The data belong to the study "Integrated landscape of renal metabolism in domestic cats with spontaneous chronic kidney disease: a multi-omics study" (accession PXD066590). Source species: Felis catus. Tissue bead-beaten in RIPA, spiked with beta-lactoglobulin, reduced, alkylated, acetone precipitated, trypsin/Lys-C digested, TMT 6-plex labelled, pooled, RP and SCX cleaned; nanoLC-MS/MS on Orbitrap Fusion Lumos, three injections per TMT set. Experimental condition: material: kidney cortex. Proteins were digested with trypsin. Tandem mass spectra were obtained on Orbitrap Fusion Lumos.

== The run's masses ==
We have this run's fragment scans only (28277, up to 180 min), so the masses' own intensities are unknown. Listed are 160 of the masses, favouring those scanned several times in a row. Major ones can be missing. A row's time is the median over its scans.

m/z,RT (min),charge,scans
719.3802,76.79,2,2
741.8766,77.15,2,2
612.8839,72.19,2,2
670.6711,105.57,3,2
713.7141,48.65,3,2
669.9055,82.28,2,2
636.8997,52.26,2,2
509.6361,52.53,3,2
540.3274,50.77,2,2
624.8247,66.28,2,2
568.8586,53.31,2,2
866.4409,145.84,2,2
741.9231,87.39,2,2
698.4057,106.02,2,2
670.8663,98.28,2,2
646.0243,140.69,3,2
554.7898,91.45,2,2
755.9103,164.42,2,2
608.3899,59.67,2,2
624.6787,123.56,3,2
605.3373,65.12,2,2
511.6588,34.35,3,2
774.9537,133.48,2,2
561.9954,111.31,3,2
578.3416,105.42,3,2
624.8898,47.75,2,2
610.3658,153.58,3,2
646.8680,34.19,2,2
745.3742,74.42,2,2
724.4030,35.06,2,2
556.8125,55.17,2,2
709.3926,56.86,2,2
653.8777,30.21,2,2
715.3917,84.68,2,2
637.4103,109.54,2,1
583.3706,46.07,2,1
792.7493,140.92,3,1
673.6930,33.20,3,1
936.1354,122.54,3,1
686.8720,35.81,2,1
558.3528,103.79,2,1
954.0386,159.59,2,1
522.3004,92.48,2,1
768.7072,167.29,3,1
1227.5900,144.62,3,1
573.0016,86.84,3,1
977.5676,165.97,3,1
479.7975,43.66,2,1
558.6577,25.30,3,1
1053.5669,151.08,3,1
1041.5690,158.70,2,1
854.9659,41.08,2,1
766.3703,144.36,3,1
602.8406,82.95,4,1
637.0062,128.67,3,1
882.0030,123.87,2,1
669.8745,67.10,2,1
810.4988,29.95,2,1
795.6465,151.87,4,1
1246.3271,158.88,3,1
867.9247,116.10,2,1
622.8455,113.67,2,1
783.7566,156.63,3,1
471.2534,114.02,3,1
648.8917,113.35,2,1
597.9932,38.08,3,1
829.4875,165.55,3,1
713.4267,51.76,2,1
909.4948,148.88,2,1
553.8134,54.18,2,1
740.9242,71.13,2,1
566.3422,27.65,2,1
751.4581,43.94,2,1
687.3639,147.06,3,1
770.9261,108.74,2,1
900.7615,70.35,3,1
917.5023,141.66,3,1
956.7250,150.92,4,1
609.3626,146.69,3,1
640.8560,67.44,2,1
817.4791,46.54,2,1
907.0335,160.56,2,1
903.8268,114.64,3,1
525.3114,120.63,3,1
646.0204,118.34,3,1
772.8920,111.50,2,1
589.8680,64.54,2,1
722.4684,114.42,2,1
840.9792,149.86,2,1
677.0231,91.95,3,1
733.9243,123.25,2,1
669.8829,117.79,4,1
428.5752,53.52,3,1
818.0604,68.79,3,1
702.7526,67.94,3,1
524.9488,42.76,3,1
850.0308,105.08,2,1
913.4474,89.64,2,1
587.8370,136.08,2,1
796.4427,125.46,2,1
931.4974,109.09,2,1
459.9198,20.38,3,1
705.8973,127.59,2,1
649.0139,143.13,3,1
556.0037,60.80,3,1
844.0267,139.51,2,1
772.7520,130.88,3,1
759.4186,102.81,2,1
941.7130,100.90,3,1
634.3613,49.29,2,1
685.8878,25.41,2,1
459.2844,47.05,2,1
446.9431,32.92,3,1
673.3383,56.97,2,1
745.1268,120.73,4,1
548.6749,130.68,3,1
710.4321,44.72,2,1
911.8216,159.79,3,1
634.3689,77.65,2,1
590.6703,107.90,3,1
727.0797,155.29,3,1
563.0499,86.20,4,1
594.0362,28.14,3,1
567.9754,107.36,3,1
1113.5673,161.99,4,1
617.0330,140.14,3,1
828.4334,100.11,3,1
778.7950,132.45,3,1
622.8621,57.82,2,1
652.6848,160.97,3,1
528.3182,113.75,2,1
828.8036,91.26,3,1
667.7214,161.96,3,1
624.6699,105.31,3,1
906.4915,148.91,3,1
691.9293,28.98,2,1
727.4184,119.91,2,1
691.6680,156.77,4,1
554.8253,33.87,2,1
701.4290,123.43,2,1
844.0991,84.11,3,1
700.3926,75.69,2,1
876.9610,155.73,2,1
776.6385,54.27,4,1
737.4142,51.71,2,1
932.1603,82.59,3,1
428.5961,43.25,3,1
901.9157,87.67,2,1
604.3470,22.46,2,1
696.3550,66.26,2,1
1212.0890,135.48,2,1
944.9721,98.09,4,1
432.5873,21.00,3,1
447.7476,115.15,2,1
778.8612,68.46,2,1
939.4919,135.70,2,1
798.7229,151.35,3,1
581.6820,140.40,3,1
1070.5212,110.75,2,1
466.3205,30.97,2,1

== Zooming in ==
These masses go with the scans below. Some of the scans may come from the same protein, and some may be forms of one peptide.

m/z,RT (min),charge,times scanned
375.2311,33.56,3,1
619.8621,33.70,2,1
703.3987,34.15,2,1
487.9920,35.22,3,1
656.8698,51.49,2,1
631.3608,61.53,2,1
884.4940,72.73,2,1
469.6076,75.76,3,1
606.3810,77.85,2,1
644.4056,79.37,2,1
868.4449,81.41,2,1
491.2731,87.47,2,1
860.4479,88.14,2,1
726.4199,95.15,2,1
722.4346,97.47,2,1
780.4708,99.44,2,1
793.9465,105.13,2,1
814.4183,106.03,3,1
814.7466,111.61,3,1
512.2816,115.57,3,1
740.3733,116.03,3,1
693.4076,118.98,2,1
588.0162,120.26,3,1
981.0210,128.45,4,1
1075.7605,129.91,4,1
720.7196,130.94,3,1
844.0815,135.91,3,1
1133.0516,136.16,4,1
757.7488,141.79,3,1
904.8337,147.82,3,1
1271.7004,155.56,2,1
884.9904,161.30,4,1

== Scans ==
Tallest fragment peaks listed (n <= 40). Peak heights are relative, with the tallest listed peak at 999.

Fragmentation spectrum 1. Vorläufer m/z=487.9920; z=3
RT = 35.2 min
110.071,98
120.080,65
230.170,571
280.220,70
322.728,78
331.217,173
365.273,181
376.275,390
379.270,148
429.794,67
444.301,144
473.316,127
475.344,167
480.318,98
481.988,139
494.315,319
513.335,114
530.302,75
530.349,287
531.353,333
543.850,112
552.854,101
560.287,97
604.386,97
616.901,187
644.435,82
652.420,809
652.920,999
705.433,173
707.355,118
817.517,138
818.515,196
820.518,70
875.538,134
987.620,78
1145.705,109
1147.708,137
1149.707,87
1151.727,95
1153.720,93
Call: (tmt)-K(tmt)GLTEVK(tmt) [0.99]
Interpreted peaks: 230.170 -> whole tag | 322.728 -> b(2)++ | 376.275 -> y(1) | 379.270 -> b(3)++ | 429.794 -> b(4)++ | 475.344 -> y(2) | 481.988 -> prec-H2O+++ | 494.315 -> b(5)++ | 543.850 -> b(6)++ | 604.386 -> y(3) | 705.433 -> y(4) | 818.515 -> y(5) | 875.538 -> y(6) | 987.620 -> b(5)

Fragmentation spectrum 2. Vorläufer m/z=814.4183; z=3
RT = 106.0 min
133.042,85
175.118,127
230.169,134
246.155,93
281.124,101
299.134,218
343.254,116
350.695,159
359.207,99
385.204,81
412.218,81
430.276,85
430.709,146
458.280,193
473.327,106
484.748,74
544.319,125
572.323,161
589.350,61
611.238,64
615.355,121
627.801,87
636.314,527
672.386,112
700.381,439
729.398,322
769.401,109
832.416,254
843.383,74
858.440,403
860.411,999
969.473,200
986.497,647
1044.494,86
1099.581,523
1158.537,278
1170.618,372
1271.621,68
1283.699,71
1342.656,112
Call: (tmt)-IDNQC(cam)PSNLAIQENANALAR [0.99]
Interpreted peaks: 133.042 -> imm C(cam) | 175.118 -> y(1) | 230.169 -> whole tag | 246.155 -> y(2) | 281.124 -> int. PSN-H2O | 299.134 -> int. PSN | 343.254 -> b(1) | 412.218 -> int. PSNL | 430.276 -> y(4) | 458.280 -> b(2) | 484.748 -> y(9)-H2O++ | 544.319 -> y(5) | 572.323 -> b(3) | 615.355 -> y(6) | 672.386 -> a(4) | 700.381 -> b(4) | 729.398 -> y(7) | 832.416 -> a(5) | 843.383 -> b(5)-NH3 | 858.440 -> y(8) | 860.411 -> b(5) | 969.473 -> y(9)-NH3 | 986.497 -> y(9) | 1044.494 -> b(7) | 1099.581 -> y(10) | 1158.537 -> b(8) | 1170.618 -> y(11) | 1271.621 -> b(9) | 1283.699 -> y(12) | 1342.656 -> b(10)

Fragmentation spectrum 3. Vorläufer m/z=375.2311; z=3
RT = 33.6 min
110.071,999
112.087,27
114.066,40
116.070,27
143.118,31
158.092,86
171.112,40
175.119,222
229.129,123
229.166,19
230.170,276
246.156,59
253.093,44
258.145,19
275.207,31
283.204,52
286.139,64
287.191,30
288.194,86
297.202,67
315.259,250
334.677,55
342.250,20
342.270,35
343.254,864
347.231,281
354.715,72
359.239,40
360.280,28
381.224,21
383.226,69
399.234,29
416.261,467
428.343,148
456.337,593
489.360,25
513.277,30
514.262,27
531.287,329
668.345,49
Call: (tmt)-LIHDGLAR [0.99]
Interpreted peaks: 110.071 -> imm H | 112.087 -> imm R-NH3 | 143.118 -> int. GL-CO | 158.092 -> y(1)-NH3 | 171.112 -> int. GL | 175.119 -> y(1) | 229.129 -> y(2)-NH3 | 230.170 -> whole tag | 246.156 -> y(2) | 253.093 -> int. HD | 286.139 -> int. DGL | 288.194 -> b(3)-H2O++ | 297.202 -> b(3)++ | 315.259 -> a(1) | 334.677 -> y(6)++ | 343.254 -> b(1) | 354.715 -> b(4)++ | 359.239 -> y(3) | 383.226 -> b(5)++ | 399.234 -> y(4)-NH3 | 416.261 -> y(4) | 428.343 -> a(2) | 456.337 -> b(2) | 513.277 -> y(5)-H2O | 514.262 -> y(5)-NH3 | 531.287 -> y(5) | 668.345 -> y(6)

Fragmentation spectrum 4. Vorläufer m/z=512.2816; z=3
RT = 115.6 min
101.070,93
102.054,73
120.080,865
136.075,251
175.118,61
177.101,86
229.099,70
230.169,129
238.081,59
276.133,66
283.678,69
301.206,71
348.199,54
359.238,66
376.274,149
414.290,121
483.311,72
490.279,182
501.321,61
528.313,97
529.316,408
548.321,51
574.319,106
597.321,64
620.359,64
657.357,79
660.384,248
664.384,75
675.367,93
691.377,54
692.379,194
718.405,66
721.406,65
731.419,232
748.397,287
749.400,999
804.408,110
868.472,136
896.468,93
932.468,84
Call: (tmt)-AIC(cam)TEAGLMALR [0.99]
Interpreted peaks: 102.054 -> imm E | 175.118 -> y(1) | 230.169 -> whole tag | 301.206 -> b(1) | 359.238 -> y(3) | 414.290 -> b(2) | 490.279 -> y(4) | 574.319 -> b(3) | 657.357 -> b(4)-H2O | 660.384 -> y(6) | 675.367 -> b(4) | 731.419 -> y(7) | 804.408 -> b(5) | 932.468 -> b(7)

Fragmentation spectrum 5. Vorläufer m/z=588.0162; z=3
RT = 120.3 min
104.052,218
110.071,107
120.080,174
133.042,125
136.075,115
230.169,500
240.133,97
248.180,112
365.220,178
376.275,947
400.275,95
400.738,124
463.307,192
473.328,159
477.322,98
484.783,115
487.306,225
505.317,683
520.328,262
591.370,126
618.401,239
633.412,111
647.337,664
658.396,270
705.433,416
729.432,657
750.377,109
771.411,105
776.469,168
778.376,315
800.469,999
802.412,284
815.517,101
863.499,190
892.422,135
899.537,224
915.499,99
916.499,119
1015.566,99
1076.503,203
Call: (tmt)-VLSEAAVSASLEK(tmt) [0.99]
Interpreted peaks: 230.169 -> whole tag | 376.275 -> y(1) | 487.306 -> y(2)-H2O | 505.317 -> y(2) | 618.401 -> y(3) | 658.396 -> b(4) | 705.433 -> y(4) | 729.432 -> b(5) | 776.469 -> y(5) | 800.469 -> b(6) | 863.499 -> y(6) | 899.537 -> b(7)

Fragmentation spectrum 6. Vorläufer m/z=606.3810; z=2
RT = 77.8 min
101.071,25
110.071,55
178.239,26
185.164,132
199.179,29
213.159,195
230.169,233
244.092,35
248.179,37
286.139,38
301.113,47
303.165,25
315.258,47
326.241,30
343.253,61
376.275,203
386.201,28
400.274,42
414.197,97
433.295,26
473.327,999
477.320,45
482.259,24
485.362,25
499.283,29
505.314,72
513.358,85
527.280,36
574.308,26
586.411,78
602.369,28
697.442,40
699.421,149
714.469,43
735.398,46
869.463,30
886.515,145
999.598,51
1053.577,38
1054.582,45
Call: VLLGDQIPK(tmt) [0.99]
Interpreted peaks: 101.071 -> imm Q | 185.164 -> a(2) | 213.159 -> b(2) | 230.169 -> whole tag | 244.092 -> int. DQ | 286.139 -> int. LGD | 301.113 -> int. GDQ | 326.241 -> b(3) | 376.275 -> y(1) | 414.197 -> int. LGDQ | 473.327 -> y(2) | 586.411 -> y(3) | 697.442 -> y(4)-NH3 | 714.469 -> y(4) | 886.515 -> y(6) | 999.598 -> y(7)

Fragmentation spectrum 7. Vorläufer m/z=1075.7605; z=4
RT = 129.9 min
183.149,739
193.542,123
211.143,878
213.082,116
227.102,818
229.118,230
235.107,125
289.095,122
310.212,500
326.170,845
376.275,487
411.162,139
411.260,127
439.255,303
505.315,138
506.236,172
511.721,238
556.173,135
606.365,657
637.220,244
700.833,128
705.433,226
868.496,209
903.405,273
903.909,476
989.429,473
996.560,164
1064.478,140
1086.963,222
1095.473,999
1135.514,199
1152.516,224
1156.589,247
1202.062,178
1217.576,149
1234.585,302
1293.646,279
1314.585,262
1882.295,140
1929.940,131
Call: YASIC(cam)QQNGLVPIVEPEVLPDGDHDMEHC(cam)QYVTEK(tmt) [0.90]
Interpreted peaks: 183.149 -> int. PI-CO | 211.143 -> int. PI | 227.102 -> int. EP | 229.118 -> int. VE | 235.107 -> b(2) | 289.095 -> int. C(cam)Q | 310.212 -> int. LVP | 326.170 -> int. VEP | 376.275 -> y(1) | 439.255 -> int. PIVE | 505.315 -> y(2) | 606.365 -> y(3) | 637.220 -> int. PDGDHD | 705.433 -> y(4) | 868.496 -> y(5) | 903.405 -> y(12)++ | 903.909 -> y(12)++ 13C | 989.429 -> y(14)++ | 996.560 -> y(6) | 1086.963 -> y(16)-NH3++ | 1095.473 -> y(16)++ | 1135.514 -> b(10) | 1156.589 -> y(7) | 1217.576 -> b(11)-NH3 | 1234.585 -> b(11) | 1293.646 -> y(8) | 1314.585 -> y(20)++

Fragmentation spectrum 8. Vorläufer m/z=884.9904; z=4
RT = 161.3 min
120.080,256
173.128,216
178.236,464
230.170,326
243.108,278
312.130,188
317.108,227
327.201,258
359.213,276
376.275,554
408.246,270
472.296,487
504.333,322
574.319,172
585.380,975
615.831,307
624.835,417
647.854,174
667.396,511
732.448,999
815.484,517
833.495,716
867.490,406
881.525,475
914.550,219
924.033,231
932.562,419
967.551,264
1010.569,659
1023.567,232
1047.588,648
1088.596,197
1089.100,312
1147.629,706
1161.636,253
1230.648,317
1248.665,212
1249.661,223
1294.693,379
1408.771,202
Call: (tmt)-EILFTVDNSINQSIGGVILFHETLYQK(tmt) [0.99]
Interpreted peaks: 120.080 -> imm F | 230.170 -> whole tag | 243.108 -> int. NQ | 317.108 -> int. DNS | 327.201 -> int. IGGV | 359.213 -> b(1) | 376.275 -> y(1) | 472.296 -> b(2) | 504.333 -> y(2) | 574.319 -> y(7)++ | 585.380 -> b(3) | 647.854 -> y(8)++ | 667.396 -> y(3) | 732.448 -> b(4) | 815.484 -> b(5)-H2O | 833.495 -> b(5) | 867.490 -> y(13)++ | 881.525 -> y(5) | 914.550 -> b(6)-H2O | 924.033 -> y(14)++ | 932.562 -> b(6) | 967.551 -> y(15)++ | 1010.569 -> y(6) | 1047.588 -> b(7) | 1088.596 -> y(17)++ | 1089.100 -> y(17)++ 13C | 1147.629 -> y(7) | 1161.636 -> b(8) | 1230.648 -> b(9)-H2O | 1248.665 -> b(9) | 1249.661 -> b(9) 13C | 1294.693 -> y(8)

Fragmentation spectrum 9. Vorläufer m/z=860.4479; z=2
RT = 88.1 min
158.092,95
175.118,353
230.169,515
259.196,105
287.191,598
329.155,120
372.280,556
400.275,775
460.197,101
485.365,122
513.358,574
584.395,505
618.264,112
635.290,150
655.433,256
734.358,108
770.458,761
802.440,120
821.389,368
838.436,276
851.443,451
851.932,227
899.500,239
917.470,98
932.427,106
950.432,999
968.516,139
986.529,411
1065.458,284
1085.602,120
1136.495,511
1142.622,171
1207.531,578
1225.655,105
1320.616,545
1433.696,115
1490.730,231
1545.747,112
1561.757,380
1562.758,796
Call: (tmt)-GILAADESVGTMGNR [0.99]
Interpreted peaks: 158.092 -> y(1)-NH3 | 175.118 -> y(1) | 230.169 -> whole tag | 259.196 -> a(1) | 287.191 -> b(1) | 329.155 -> y(3)-NH3 | 372.280 -> a(2) | 400.275 -> b(2) | 460.197 -> y(4)-NH3 | 485.365 -> a(3) | 513.358 -> b(3) | 584.395 -> b(4) | 618.264 -> y(6)-NH3 | 635.290 -> y(6) | 655.433 -> b(5) | 734.358 -> y(7) | 770.458 -> b(6) | 821.389 -> y(8) | 851.443 -> prec-H2O++ | 851.932 -> prec-NH3++ | 899.500 -> b(7) | 932.427 -> y(9)-H2O | 950.432 -> y(9) | 968.516 -> b(8)-H2O | 986.529 -> b(8) | 1065.458 -> y(10) | 1085.602 -> b(9) | 1136.495 -> y(11) | 1142.622 -> b(10) | 1207.531 -> y(12) | 1225.655 -> b(11)-H2O | 1320.616 -> y(13) | 1433.696 -> y(14)

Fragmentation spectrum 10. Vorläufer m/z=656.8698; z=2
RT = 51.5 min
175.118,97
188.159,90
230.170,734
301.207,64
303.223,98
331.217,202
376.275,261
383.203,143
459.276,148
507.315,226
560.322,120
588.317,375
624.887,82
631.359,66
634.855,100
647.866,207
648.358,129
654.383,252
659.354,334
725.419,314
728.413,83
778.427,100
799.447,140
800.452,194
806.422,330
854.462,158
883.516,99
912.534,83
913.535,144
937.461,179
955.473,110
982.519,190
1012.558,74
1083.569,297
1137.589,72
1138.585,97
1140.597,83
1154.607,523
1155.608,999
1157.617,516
Call: (tmt)-TQEAFMK(tmt) [0.99]
Interpreted peaks: 230.170 -> whole tag | 303.223 -> a(1) | 331.217 -> b(1) | 376.275 -> y(1) | 459.276 -> b(2) | 507.315 -> y(2) | 560.322 -> a(3) | 588.317 -> b(3) | 631.359 -> a(4) | 647.866 -> prec-H2O++ | 648.358 -> prec-NH3++ | 654.383 -> y(3) | 659.354 -> b(4) | 725.419 -> y(4) | 778.427 -> a(5) | 806.422 -> b(5) | 854.462 -> y(5) | 937.461 -> b(6) | 982.519 -> y(6)

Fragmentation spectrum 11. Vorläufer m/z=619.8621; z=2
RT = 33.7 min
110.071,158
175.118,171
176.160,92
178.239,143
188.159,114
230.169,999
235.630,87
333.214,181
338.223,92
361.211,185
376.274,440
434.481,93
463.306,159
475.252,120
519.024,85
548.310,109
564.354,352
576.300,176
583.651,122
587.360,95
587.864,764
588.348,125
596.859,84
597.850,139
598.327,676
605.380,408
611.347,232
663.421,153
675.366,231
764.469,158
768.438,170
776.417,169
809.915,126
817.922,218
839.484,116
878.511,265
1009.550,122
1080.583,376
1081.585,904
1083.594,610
Call: (tmt)-MNTVTSK(tmt) [0.99]
Interpreted peaks: 230.169 -> whole tag | 333.214 -> a(1) | 361.211 -> b(1) | 376.274 -> y(1) | 463.306 -> y(2) | 475.252 -> b(2) | 548.310 -> a(3) | 564.354 -> y(3) | 576.300 -> b(3) | 611.347 -> prec-NH3++ | 663.421 -> y(4) | 675.366 -> b(4) | 764.469 -> y(5) | 776.417 -> b(5) | 878.511 -> y(6)

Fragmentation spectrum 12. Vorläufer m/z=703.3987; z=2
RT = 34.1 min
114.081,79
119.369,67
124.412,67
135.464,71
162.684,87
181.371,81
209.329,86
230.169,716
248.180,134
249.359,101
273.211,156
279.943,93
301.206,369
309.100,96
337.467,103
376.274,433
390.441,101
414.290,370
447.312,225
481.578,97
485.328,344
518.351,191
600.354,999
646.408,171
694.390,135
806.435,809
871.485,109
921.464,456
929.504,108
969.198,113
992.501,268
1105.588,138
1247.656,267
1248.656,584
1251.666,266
Call: (tmt)-ALAN(deam)C(cam)QAAK(tmt) [0.99]
Interpreted peaks: 230.169 -> whole tag | 273.211 -> a(1) | 301.206 -> b(1) | 376.274 -> y(1) | 414.290 -> b(2) | 447.312 -> y(2) | 485.328 -> b(3) | 518.351 -> y(3) | 600.354 -> b(4) | 646.408 -> y(4) | 694.390 -> prec-H2O++ | 806.435 -> y(5) | 921.464 -> y(6) | 992.501 -> y(7) | 1105.588 -> y(8)

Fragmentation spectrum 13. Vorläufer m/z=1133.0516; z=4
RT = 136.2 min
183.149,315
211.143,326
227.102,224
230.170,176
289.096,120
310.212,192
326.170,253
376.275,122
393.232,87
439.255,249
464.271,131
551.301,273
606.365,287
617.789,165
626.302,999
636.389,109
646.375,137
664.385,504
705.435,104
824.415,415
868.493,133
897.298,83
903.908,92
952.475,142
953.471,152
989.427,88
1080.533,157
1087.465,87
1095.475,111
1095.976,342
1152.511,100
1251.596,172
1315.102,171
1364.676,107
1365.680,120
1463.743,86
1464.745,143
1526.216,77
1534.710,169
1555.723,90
Compared with scan 7, the neutral mass is about 229.16 Da heavier. Recurring here: that scan's y(1), y(3), y(4), y(5), y(14)++ and y(16)++. Shifted by that mass: scan 7's b(2) to 464.271, b(10) to 1364.676, b(11) to 1463.743.
Call: (tmt)-YASIC(cam)QQNGLVPIVEPEVLPDGDHDMEHC(cam)QYVTEK(tmt) [0.90]
Interpreted peaks: 230.170 -> whole tag | 310.212 -> int. LVP | 326.170 -> int. VEP | 376.275 -> y(1) | 393.232 -> b(1) | 439.255 -> int. PIVE | 464.271 -> b(2) | 551.301 -> b(3) | 606.365 -> y(3) | 636.389 -> a(4) | 646.375 -> b(4)-H2O | 664.385 -> b(4) | 705.435 -> y(4) | 824.415 -> b(5) | 868.493 -> y(5) | 952.475 -> b(6) | 953.471 -> b(6) 13C | 989.427 -> y(14)++ | 1080.533 -> b(7) | 1095.475 -> y(16)++ | 1251.596 -> b(9) | 1364.676 -> b(10) | 1365.680 -> b(10) 13C | 1463.743 -> b(11) | 1464.745 -> b(11) 13C

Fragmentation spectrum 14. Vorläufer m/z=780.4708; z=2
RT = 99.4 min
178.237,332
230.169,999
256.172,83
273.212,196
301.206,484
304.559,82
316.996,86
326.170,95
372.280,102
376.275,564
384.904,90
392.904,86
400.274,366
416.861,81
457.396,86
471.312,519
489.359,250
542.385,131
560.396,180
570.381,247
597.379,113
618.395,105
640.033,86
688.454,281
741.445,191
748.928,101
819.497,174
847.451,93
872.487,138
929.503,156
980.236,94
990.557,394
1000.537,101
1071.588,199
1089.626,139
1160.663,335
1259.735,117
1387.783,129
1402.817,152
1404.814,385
Call: (tmt)-LQQAAC(cam)VALK(tmt) [0.99]
Interpreted peaks: 230.169 -> whole tag | 376.275 -> y(1) | 471.312 -> b(2) | 489.359 -> y(2) | 542.385 -> y(3)-H2O | 560.396 -> y(3) | 741.445 -> b(5) | 819.497 -> y(5) | 1000.537 -> b(7) | 1071.588 -> b(8) | 1089.626 -> y(8)

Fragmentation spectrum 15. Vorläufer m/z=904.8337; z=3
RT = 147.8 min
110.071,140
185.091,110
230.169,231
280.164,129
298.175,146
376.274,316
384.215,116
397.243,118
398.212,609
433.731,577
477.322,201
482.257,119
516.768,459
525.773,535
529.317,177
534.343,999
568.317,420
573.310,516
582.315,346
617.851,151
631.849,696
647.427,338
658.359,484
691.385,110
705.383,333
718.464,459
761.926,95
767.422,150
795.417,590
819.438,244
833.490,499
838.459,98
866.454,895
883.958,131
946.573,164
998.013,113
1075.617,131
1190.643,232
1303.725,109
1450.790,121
Call: (tmt)-VAEEHAPSIVFIDEIDAIGTK(tmt) [0.99]
Interpreted peaks: 110.071 -> imm H | 185.091 -> int. PS | 230.169 -> whole tag | 280.164 -> int. PSI-H2O | 298.175 -> int. PSI | 376.274 -> y(1) | 397.243 -> int. PSIV | 398.212 -> b(5)++ | 433.731 -> b(6)++ | 477.322 -> y(2) | 482.257 -> b(7)++ | 516.768 -> b(8)-H2O++ | 525.773 -> b(8)++ | 529.317 -> b(3) | 534.343 -> y(3) | 573.310 -> b(9)-H2O++ | 582.315 -> b(9)++ | 631.849 -> b(10)++ | 647.427 -> y(4) | 658.359 -> b(4) | 705.383 -> b(11)++ | 718.464 -> y(5) | 761.926 -> b(12)++ | 767.422 -> a(5) | 795.417 -> b(5) | 819.438 -> b(13)++ | 833.490 -> y(6) | 838.459 -> a(6) | 866.454 -> b(6) | 883.958 -> b(14)++ | 946.573 -> y(7) | 998.013 -> b(16)++ | 1075.617 -> y(8) | 1190.643 -> y(9) | 1303.725 -> y(10) | 1450.790 -> y(11)

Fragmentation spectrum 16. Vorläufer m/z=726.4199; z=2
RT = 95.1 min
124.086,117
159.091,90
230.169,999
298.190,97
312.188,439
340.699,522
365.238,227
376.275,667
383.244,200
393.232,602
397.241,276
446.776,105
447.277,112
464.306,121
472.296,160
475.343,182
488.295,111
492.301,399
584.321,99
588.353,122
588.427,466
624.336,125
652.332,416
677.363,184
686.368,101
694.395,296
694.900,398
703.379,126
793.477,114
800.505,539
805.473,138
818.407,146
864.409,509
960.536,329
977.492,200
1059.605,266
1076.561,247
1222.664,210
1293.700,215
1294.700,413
Call: (tmt)-YVC(cam)PDLVK(tmt) [0.99]
Interpreted peaks: 230.169 -> whole tag | 365.238 -> a(1) | 376.275 -> y(1) | 393.232 -> b(1) | 464.306 -> a(2) | 475.343 -> y(2) | 492.301 -> b(2) | 588.427 -> y(3) | 624.336 -> a(3) | 652.332 -> b(3) | 800.505 -> y(5) | 864.409 -> b(5) | 960.536 -> y(6) | 977.492 -> b(6) | 1059.605 -> y(7) | 1076.561 -> b(7)

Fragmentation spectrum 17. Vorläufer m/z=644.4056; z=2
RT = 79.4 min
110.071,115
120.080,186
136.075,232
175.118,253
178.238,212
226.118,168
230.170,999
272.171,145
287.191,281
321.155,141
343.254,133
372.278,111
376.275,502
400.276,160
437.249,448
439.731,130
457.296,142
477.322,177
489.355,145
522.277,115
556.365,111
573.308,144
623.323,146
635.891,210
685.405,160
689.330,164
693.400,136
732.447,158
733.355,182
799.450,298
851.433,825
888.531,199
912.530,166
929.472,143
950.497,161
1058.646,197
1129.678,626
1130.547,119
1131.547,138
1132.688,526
Call: (tmt)-GLGVENLK(tmt) [0.99]
Interpreted peaks: 230.170 -> whole tag | 287.191 -> b(1) | 372.278 -> a(2) | 376.275 -> y(1) | 400.276 -> b(2) | 457.296 -> b(3) | 489.355 -> y(2) | 556.365 -> b(4) | 635.891 -> prec-NH3++ | 685.405 -> b(5) | 732.447 -> y(4) | 799.450 -> b(6) | 888.531 -> y(6) | 912.530 -> b(7)

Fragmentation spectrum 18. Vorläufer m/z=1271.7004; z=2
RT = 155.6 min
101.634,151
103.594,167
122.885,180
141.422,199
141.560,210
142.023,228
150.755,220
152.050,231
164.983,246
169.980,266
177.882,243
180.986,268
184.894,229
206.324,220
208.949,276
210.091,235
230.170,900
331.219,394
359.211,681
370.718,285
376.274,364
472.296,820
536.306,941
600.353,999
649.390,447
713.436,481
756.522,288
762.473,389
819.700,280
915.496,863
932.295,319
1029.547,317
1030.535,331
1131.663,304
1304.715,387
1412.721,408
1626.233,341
Call: (tmt)-ELQLSDNPLGDAGLQLLC(cam)K(tmt) [0.99]
Interpreted peaks: 230.170 -> whole tag | 331.219 -> a(1) | 359.211 -> b(1) | 376.274 -> y(1) | 472.296 -> b(2) | 536.306 -> y(2) | 600.353 -> b(3) | 649.390 -> y(3) | 713.436 -> b(4) | 762.473 -> y(4) | 915.496 -> b(6) | 1029.547 -> b(7) | 1131.663 -> y(8)

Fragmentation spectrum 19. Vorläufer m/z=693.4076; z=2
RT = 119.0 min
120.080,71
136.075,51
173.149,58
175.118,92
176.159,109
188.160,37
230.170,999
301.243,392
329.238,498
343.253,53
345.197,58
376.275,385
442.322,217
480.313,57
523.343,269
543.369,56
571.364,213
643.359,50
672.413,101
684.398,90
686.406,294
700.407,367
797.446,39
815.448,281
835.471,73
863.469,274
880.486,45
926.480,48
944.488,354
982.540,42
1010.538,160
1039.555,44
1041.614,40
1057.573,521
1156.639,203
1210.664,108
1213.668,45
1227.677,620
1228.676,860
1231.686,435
Call: (tmt)-VIEEYFK(tmt) [0.99]
Interpreted peaks: 120.080 -> imm F | 136.075 -> imm Y | 230.170 -> whole tag | 301.243 -> a(1) | 329.238 -> b(1) | 376.275 -> y(1) | 442.322 -> b(2) | 523.343 -> y(2) | 543.369 -> a(3) | 571.364 -> b(3) | 672.413 -> a(4) | 684.398 -> prec-H2O++ | 686.406 -> y(3) | 700.407 -> b(4) | 815.448 -> y(4) | 835.471 -> a(5) | 863.469 -> b(5) | 926.480 -> y(5)-H2O | 944.488 -> y(5) | 982.540 -> a(6) | 1010.538 -> b(6) | 1039.555 -> y(6)-H2O | 1057.573 -> y(6)

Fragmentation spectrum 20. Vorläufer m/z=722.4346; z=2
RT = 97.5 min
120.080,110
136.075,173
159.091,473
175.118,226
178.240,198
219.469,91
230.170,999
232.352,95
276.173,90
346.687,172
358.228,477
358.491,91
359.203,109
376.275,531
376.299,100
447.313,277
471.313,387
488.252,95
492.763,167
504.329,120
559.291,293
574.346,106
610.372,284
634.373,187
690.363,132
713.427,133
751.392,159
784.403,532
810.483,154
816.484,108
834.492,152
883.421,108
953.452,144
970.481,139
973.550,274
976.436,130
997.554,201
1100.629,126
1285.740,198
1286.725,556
Call: (tmt)-QLYSIYAK(tmt) [0.99]
Interpreted peaks: 136.075 -> imm Y | 230.170 -> whole tag | 358.228 -> b(1) | 376.275 -> y(1) | 447.313 -> y(2) | 471.313 -> b(2) | 610.372 -> y(3) | 634.373 -> b(3) | 713.427 -> prec-H2O++ | 810.483 -> y(5) | 816.484 -> b(5)-H2O | 834.492 -> b(5) | 973.550 -> y(6) | 997.554 -> b(6)

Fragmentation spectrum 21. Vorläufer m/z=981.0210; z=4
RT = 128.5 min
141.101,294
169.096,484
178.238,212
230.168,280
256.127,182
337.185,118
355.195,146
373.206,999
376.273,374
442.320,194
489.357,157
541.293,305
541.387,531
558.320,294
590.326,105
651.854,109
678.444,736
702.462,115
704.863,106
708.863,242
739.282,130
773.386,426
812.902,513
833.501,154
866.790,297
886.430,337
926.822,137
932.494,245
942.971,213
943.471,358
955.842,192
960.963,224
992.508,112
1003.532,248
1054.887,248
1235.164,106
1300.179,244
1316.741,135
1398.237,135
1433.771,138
Call: (tmt)-VLVHPPQDGEDEPELVQ(deam)K(tmt)EPVAAAATAEPAPASV [0.55]; alternatively (tmt)-VLVHPPQDGEDEPELVQK(tmt)EPVAAAATAEPAPASV via the M+1 peak [0.25]
A deamidated peptide is hard to tell from a heavier isotope of the unmodified one.
Interpreted peaks for the leading candidate: 141.101 -> int. PA-CO | 169.096 -> int. PA | 230.168 -> whole tag | 256.127 -> int. PAS | 337.185 -> int. PAPA | 355.195 -> y(4)-H2O | 373.206 -> y(4) | 442.320 -> b(2) | 541.293 -> y(6) | 541.387 -> b(3) | 558.320 -> b(8)++ | 678.444 -> b(4) | 708.863 -> b(11)++ | 773.386 -> b(12)++ | 812.902 -> b(13)-H2O++ | 886.430 -> b(14)++ | 932.494 -> b(21)+++ | 942.971 -> b(15)++ | 943.471 -> b(15)++ 13C | 992.508 -> b(16)++ | 1003.532 -> b(24)+++ | 1300.179 -> b(19)++ | 1398.237 -> b(21)++

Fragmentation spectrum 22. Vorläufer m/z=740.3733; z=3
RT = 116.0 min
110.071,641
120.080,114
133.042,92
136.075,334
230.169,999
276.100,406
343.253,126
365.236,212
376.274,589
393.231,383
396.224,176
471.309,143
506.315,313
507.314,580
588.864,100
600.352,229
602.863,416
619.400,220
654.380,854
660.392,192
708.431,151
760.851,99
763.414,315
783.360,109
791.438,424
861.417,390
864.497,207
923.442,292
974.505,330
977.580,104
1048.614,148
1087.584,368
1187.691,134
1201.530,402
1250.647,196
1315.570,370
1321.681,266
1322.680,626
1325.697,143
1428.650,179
Call: (tmt)-IQEYC(cam)YDNIHFMK(tmt) [0.99]
Interpreted peaks: 110.071 -> imm H | 120.080 -> imm F | 133.042 -> imm C(cam) | 136.075 -> imm Y | 230.169 -> whole tag | 343.253 -> b(1) | 376.274 -> y(1) | 396.224 -> y(4)++ | 471.309 -> b(2) | 507.314 -> y(2) | 600.352 -> b(3) | 654.380 -> y(3) | 763.414 -> b(4) | 783.360 -> b(10)++ | 791.438 -> y(4) | 923.442 -> b(5) | 1201.530 -> b(7) | 1315.570 -> b(8) | 1428.650 -> b(9)

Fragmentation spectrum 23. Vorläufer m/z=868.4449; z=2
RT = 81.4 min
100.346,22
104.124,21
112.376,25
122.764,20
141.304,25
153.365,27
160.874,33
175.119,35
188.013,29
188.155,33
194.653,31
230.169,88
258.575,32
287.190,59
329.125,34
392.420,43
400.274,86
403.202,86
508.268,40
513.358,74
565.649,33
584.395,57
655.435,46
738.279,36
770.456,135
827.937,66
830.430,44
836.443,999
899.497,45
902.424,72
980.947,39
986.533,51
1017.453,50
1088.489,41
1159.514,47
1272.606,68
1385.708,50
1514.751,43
Compared with scan 9, the neutral mass is about 15.99 Da heavier. Shared peaks include scan 9's b(2), b(3), b(4), b(5), b(6), b(7), b(8) and y(1).
Call: (tmt)-GILAADESVGTM(ox)GNR [0.99]
Interpreted peaks: 175.119 -> y(1) | 230.169 -> whole tag | 287.190 -> b(1) | 400.274 -> b(2) | 513.358 -> b(3) | 584.395 -> b(4) | 655.435 -> b(5) | 770.456 -> b(6) | 836.443 -> prec-CH4SO++ | 899.497 -> b(7) | 902.424 -> y(9)-CH4SO | 986.533 -> b(8) | 1017.453 -> y(10)-CH4SO | 1088.489 -> y(11)-CH4SO | 1272.606 -> y(13)-CH4SO

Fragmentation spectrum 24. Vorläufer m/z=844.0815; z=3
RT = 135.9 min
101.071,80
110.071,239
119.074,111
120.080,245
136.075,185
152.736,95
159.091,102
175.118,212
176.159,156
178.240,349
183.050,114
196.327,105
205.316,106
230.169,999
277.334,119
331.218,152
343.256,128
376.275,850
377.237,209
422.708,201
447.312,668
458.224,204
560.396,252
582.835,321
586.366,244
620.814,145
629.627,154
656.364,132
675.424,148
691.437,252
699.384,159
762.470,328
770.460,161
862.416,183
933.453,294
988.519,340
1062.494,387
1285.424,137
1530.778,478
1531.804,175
Call: none found

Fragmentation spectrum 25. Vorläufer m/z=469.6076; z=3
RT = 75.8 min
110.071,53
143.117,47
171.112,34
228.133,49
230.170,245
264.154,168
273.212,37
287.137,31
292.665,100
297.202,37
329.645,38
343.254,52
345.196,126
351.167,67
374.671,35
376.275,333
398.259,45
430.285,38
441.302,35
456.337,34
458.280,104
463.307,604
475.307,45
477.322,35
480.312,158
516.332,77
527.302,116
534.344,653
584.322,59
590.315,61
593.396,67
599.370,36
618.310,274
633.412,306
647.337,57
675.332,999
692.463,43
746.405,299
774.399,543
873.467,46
Call: (tmt)-DLC(cam)GVVASK(tmt) [0.99]
Interpreted peaks: 143.117 -> int. VA-CO | 171.112 -> int. VA | 230.170 -> whole tag | 345.196 -> b(1) | 376.275 -> y(1) | 430.285 -> a(2) | 458.280 -> b(2) | 463.307 -> y(2) | 516.332 -> y(3)-H2O | 534.344 -> y(3) | 590.315 -> a(3) | 618.310 -> b(3) | 633.412 -> y(4) | 647.337 -> a(4) | 675.332 -> b(4) | 746.405 -> a(5) | 774.399 -> b(5) | 873.467 -> b(6)

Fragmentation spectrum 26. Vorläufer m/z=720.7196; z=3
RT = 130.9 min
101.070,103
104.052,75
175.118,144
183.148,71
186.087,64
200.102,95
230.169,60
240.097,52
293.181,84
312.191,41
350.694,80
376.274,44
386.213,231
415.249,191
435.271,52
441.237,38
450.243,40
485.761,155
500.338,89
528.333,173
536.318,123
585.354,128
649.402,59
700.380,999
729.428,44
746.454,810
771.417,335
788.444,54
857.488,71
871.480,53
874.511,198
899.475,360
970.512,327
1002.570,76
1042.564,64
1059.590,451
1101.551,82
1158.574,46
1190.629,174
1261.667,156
Call: (tmt)-ANIGDAQAMGQQPITFLR [0.99]
Interpreted peaks: 101.070 -> imm Q | 104.052 -> imm M | 175.118 -> y(1) | 186.087 -> int. GQ | 200.102 -> int. AQ | 230.169 -> whole tag | 312.191 -> int. PIT | 415.249 -> b(2) | 435.271 -> y(3) | 500.338 -> a(3) | 528.333 -> b(3) | 536.318 -> y(4) | 585.354 -> b(4) | 649.402 -> y(5) | 700.380 -> b(5) | 729.428 -> y(6)-NH3 | 746.454 -> y(6) | 771.417 -> b(6) | 857.488 -> y(7)-NH3 | 871.480 -> a(7) | 874.511 -> y(7) | 899.475 -> b(7) | 970.512 -> b(8) | 1002.570 -> y(8) | 1042.564 -> y(9)-NH3 | 1059.590 -> y(9) | 1101.551 -> b(9) | 1158.574 -> b(10) | 1190.629 -> y(10) | 1261.667 -> y(11)

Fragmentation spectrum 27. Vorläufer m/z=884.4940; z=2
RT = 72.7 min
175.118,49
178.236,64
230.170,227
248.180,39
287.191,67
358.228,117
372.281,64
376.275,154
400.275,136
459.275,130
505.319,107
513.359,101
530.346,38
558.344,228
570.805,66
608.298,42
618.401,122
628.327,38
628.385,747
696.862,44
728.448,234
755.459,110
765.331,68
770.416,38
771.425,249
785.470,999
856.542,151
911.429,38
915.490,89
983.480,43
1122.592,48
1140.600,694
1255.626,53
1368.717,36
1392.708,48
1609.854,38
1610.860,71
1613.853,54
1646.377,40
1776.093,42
Call: (tmt)-GLLDPQC(cam)HLEK(tmt) [0.99]
Interpreted peaks: 230.170 -> whole tag | 287.191 -> b(1) | 372.281 -> a(2) | 376.275 -> y(1) | 400.275 -> b(2) | 505.319 -> y(2) | 513.359 -> b(3) | 570.805 -> y(7)++ | 618.401 -> y(3) | 628.385 -> b(4) | 696.862 -> b(10)++ | 755.459 -> y(4) | 765.331 -> int. PQC(cam)HLE | 915.490 -> y(5) | 1122.592 -> y(7)-H2O | 1140.600 -> y(7) | 1255.626 -> y(8) | 1368.717 -> y(9) | 1392.708 -> b(10)

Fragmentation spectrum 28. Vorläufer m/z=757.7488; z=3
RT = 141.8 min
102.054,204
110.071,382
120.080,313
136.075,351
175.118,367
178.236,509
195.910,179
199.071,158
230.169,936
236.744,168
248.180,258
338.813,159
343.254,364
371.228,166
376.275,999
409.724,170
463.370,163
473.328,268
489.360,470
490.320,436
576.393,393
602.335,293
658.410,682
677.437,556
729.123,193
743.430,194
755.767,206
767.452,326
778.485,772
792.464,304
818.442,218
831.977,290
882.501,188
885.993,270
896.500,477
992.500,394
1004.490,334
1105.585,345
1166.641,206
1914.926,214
Call: (tmt)-IFPAC(cam)SSLSDSVTTSLK(tmt) [0.99]
Interpreted peaks: 120.080 -> imm F | 230.169 -> whole tag | 343.254 -> b(1) | 376.275 -> y(1) | 489.360 -> y(2) | 490.320 -> b(2) | 576.393 -> y(3) | 658.410 -> b(4) | 677.437 -> y(4) | 778.485 -> y(5) | 818.442 -> b(5) | 992.500 -> b(7) | 1105.585 -> b(8) | 1166.641 -> y(9)

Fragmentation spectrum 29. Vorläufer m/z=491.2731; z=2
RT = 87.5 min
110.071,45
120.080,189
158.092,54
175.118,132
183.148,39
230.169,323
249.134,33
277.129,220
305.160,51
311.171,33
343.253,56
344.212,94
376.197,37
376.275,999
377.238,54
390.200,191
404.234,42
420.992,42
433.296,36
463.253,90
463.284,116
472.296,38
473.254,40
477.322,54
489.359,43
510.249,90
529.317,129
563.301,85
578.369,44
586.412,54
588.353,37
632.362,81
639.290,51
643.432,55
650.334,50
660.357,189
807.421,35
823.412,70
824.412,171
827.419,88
Call: no peptide assigned

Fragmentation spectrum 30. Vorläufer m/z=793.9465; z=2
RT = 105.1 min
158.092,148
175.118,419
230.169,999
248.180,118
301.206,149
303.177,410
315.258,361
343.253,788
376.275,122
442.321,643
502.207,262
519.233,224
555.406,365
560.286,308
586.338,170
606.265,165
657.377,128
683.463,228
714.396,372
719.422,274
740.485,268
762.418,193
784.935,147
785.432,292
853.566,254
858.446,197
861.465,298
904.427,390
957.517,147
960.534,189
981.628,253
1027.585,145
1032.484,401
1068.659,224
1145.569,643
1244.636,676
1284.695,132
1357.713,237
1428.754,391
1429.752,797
Call: (tmt)-LVLQGLQSPSC(cam)R [0.99]
Interpreted peaks: 158.092 -> y(1)-NH3 | 175.118 -> y(1) | 230.169 -> whole tag | 315.258 -> a(1) | 343.253 -> b(1) | 442.321 -> b(2) | 502.207 -> y(4)-NH3 | 519.233 -> y(4) | 555.406 -> b(3) | 606.265 -> y(5) | 683.463 -> b(4) | 740.485 -> b(5) | 784.935 -> prec-H2O++ | 785.432 -> prec-NH3++ | 853.566 -> b(6) | 904.427 -> y(8) | 981.628 -> b(7) | 1032.484 -> y(9) | 1068.659 -> b(8) | 1145.569 -> y(10) | 1244.636 -> y(11)

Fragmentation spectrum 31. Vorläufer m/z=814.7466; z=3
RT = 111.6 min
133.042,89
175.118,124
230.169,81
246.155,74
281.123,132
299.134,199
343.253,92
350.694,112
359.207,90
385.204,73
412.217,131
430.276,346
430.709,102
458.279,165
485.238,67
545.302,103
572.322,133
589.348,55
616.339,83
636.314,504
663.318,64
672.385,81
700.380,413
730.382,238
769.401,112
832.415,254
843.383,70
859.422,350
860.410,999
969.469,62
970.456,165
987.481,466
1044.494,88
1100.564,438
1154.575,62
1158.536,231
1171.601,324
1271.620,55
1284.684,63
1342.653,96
Relative to scan 2, the neutral mass is about 0.98 Da heavier. Recurring here: that scan's b(5), b(7), b(8), b(9), b(10), y(1), y(2) and y(4). Shifted by that mass: scan 2's y(5) to 545.302, y(6) to 616.339, y(7) to 730.382, y(8) to 859.422, y(9) to 987.481.
Call: (tmt)-IDNQC(cam)PSNLAIQENAN(deam)ALAR [0.99]
Interpreted peaks: 133.042 -> imm C(cam) | 175.118 -> y(1) | 230.169 -> whole tag | 246.155 -> y(2) | 281.123 -> int. PSN-H2O | 299.134 -> int. PSN | 343.253 -> b(1) | 412.217 -> int. PSNL | 430.276 -> y(4) | 458.279 -> b(2) | 485.238 -> y(9)-H2O++ | 545.302 -> y(5) | 572.322 -> b(3) | 616.339 -> y(6) | 672.385 -> a(4) | 700.380 -> b(4) | 730.382 -> y(7) | 832.415 -> a(5) | 843.383 -> b(5)-NH3 | 859.422 -> y(8) | 860.410 -> b(5) | 969.469 -> y(9)-H2O | 970.456 -> y(9)-NH3 | 987.481 -> y(9) | 1044.494 -> b(7) | 1100.564 -> y(10) | 1154.575 -> y(11)-NH3 | 1158.536 -> b(8) | 1171.601 -> y(11) | 1271.620 -> b(9) | 1284.684 -> y(12) | 1342.653 -> b(10)

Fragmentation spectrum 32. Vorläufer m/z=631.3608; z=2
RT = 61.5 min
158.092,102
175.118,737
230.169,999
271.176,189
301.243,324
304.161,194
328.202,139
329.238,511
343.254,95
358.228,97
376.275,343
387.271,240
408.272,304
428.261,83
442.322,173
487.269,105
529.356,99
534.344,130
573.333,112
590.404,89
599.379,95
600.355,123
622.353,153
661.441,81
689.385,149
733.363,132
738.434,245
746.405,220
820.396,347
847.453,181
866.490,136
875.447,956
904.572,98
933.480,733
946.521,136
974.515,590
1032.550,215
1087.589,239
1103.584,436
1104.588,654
Call: (tmt)-VLSC(cam)GEVIR [0.99]
Interpreted peaks: 158.092 -> y(1)-NH3 | 175.118 -> y(1) | 230.169 -> whole tag | 271.176 -> y(2)-NH3 | 301.243 -> a(1) | 329.238 -> b(1) | 387.271 -> y(3) | 442.322 -> b(2) | 529.356 -> b(3) | 573.333 -> y(5) | 622.353 -> prec-H2O++ | 689.385 -> b(4) | 733.363 -> y(6) | 746.405 -> b(5) | 820.396 -> y(7) | 847.453 -> a(6) | 875.447 -> b(6) | 933.480 -> y(8) | 946.521 -> a(7) | 974.515 -> b(7)

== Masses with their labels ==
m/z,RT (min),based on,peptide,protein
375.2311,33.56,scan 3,(tmt)-LIHDGLAR,RPS12
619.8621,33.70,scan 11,(tmt)-MNTVTSK(tmt),ATP6V1C2
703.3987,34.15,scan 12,(tmt)-ALAN(deam)C(cam)QAAK(tmt),ALDOB
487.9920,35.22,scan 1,(tmt)-K(tmt)GLTEVK(tmt),HMGCLL1
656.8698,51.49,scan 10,(tmt)-TQEAFMK(tmt),ALDOB
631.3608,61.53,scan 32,(tmt)-VLSC(cam)GEVIR,PPA2
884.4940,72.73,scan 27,(tmt)-GLLDPQC(cam)HLEK(tmt),RNH1
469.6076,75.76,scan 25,(tmt)-DLC(cam)GVVASK(tmt),RNH1
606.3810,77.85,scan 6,VLLGDQIPK(tmt),PSMB6
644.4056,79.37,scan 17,(tmt)-GLGVENLK(tmt),ACACB
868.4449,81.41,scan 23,(tmt)-GILAADESVGTM(ox)GNR,ALDOB
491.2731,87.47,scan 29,unlabelled,-
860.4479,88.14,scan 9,(tmt)-GILAADESVGTMGNR,ALDOB
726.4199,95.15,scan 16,(tmt)-YVC(cam)PDLVK(tmt),ACTR3
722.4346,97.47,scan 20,(tmt)-QLYSIYAK(tmt),CLPP
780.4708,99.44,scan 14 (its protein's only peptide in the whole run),(tmt)-LQQAAC(cam)VALK(tmt),RIPOR3 (rests on one peptide)
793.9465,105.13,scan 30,(tmt)-LVLQGLQSPSC(cam)R,RNH1
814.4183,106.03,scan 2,(tmt)-IDNQC(cam)PSNLAIQENANALAR,ALDOB
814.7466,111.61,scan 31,(tmt)-IDNQC(cam)PSNLAIQENAN(deam)ALAR,ALDOB
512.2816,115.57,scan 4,(tmt)-AIC(cam)TEAGLMALR,PSMC1
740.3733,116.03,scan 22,(tmt)-IQEYC(cam)YDNIHFMK(tmt),Basic leucine zipper and W2 domains 1 (A0ABI7ZY11)
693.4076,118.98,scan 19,(tmt)-VIEEYFK(tmt),RPS12
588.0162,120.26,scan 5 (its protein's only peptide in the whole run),(tmt)-VLSEAAVSASLEK(tmt),ACSL3 (rests on one peptide)
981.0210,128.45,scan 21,(tmt)-VLVHPPQDGEDEPELVQ(deam)K(tmt)EPVAAAATAEPAPASV (uncertain),"CLPP, if the peptide is right"
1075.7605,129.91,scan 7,YASIC(cam)QQNGLVPIVEPEVLPDGDHDMEHC(cam)QYVTEK(tmt),ALDOB
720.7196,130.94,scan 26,(tmt)-ANIGDAQAMGQQPITFLR,GPT2
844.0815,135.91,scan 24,unlabelled,-
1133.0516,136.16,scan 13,(tmt)-YASIC(cam)QQNGLVPIVEPEVLPDGDHDMEHC(cam)QYVTEK(tmt),ALDOB
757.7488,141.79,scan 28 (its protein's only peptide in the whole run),(tmt)-IFPAC(cam)SSLSDSVTTSLK(tmt),FPGT (rests on one peptide)
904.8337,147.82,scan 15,(tmt)-VAEEHAPSIVFIDEIDAIGTK(tmt),PSMC1
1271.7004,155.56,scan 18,(tmt)-ELQLSDNPLGDAGLQLLC(cam)K(tmt),RNH1
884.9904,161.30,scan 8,(tmt)-EILFTVDNSINQSIGGVILFHETLYQK(tmt),ALDOB

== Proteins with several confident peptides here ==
- Scans 2, 7, 8, 9, 10, 12, 13, 23 and 31: 6 peptides of Fructose-bisphosphate aldolase (ALDOB, A0ABI7WN22). These scans cover residues 57-71, 89-115, 182-236, 352-358 and 360-368 of its 392 residues.
- Scans 3 and 19: 2 peptides of 40S ribosomal protein S12 (RPS12, A0ABI7X6L4). These scans cover residues 26-33 and 128-134 of its 137 residues.
- Scans 4 and 15: 2 peptides of AAA+ ATPase domain-containing protein (PSMC1, A0ABI7X944). These scans cover residues 283-303 and 407-418 of its 450 residues.
- Scans 18, 25, 27 and 30: 4 peptides of Ribonuclease inhibitor (RNH1, A0ABI7W5Q9). These scans cover residues 113-124, 155-184 and 256-264 of its 499 residues.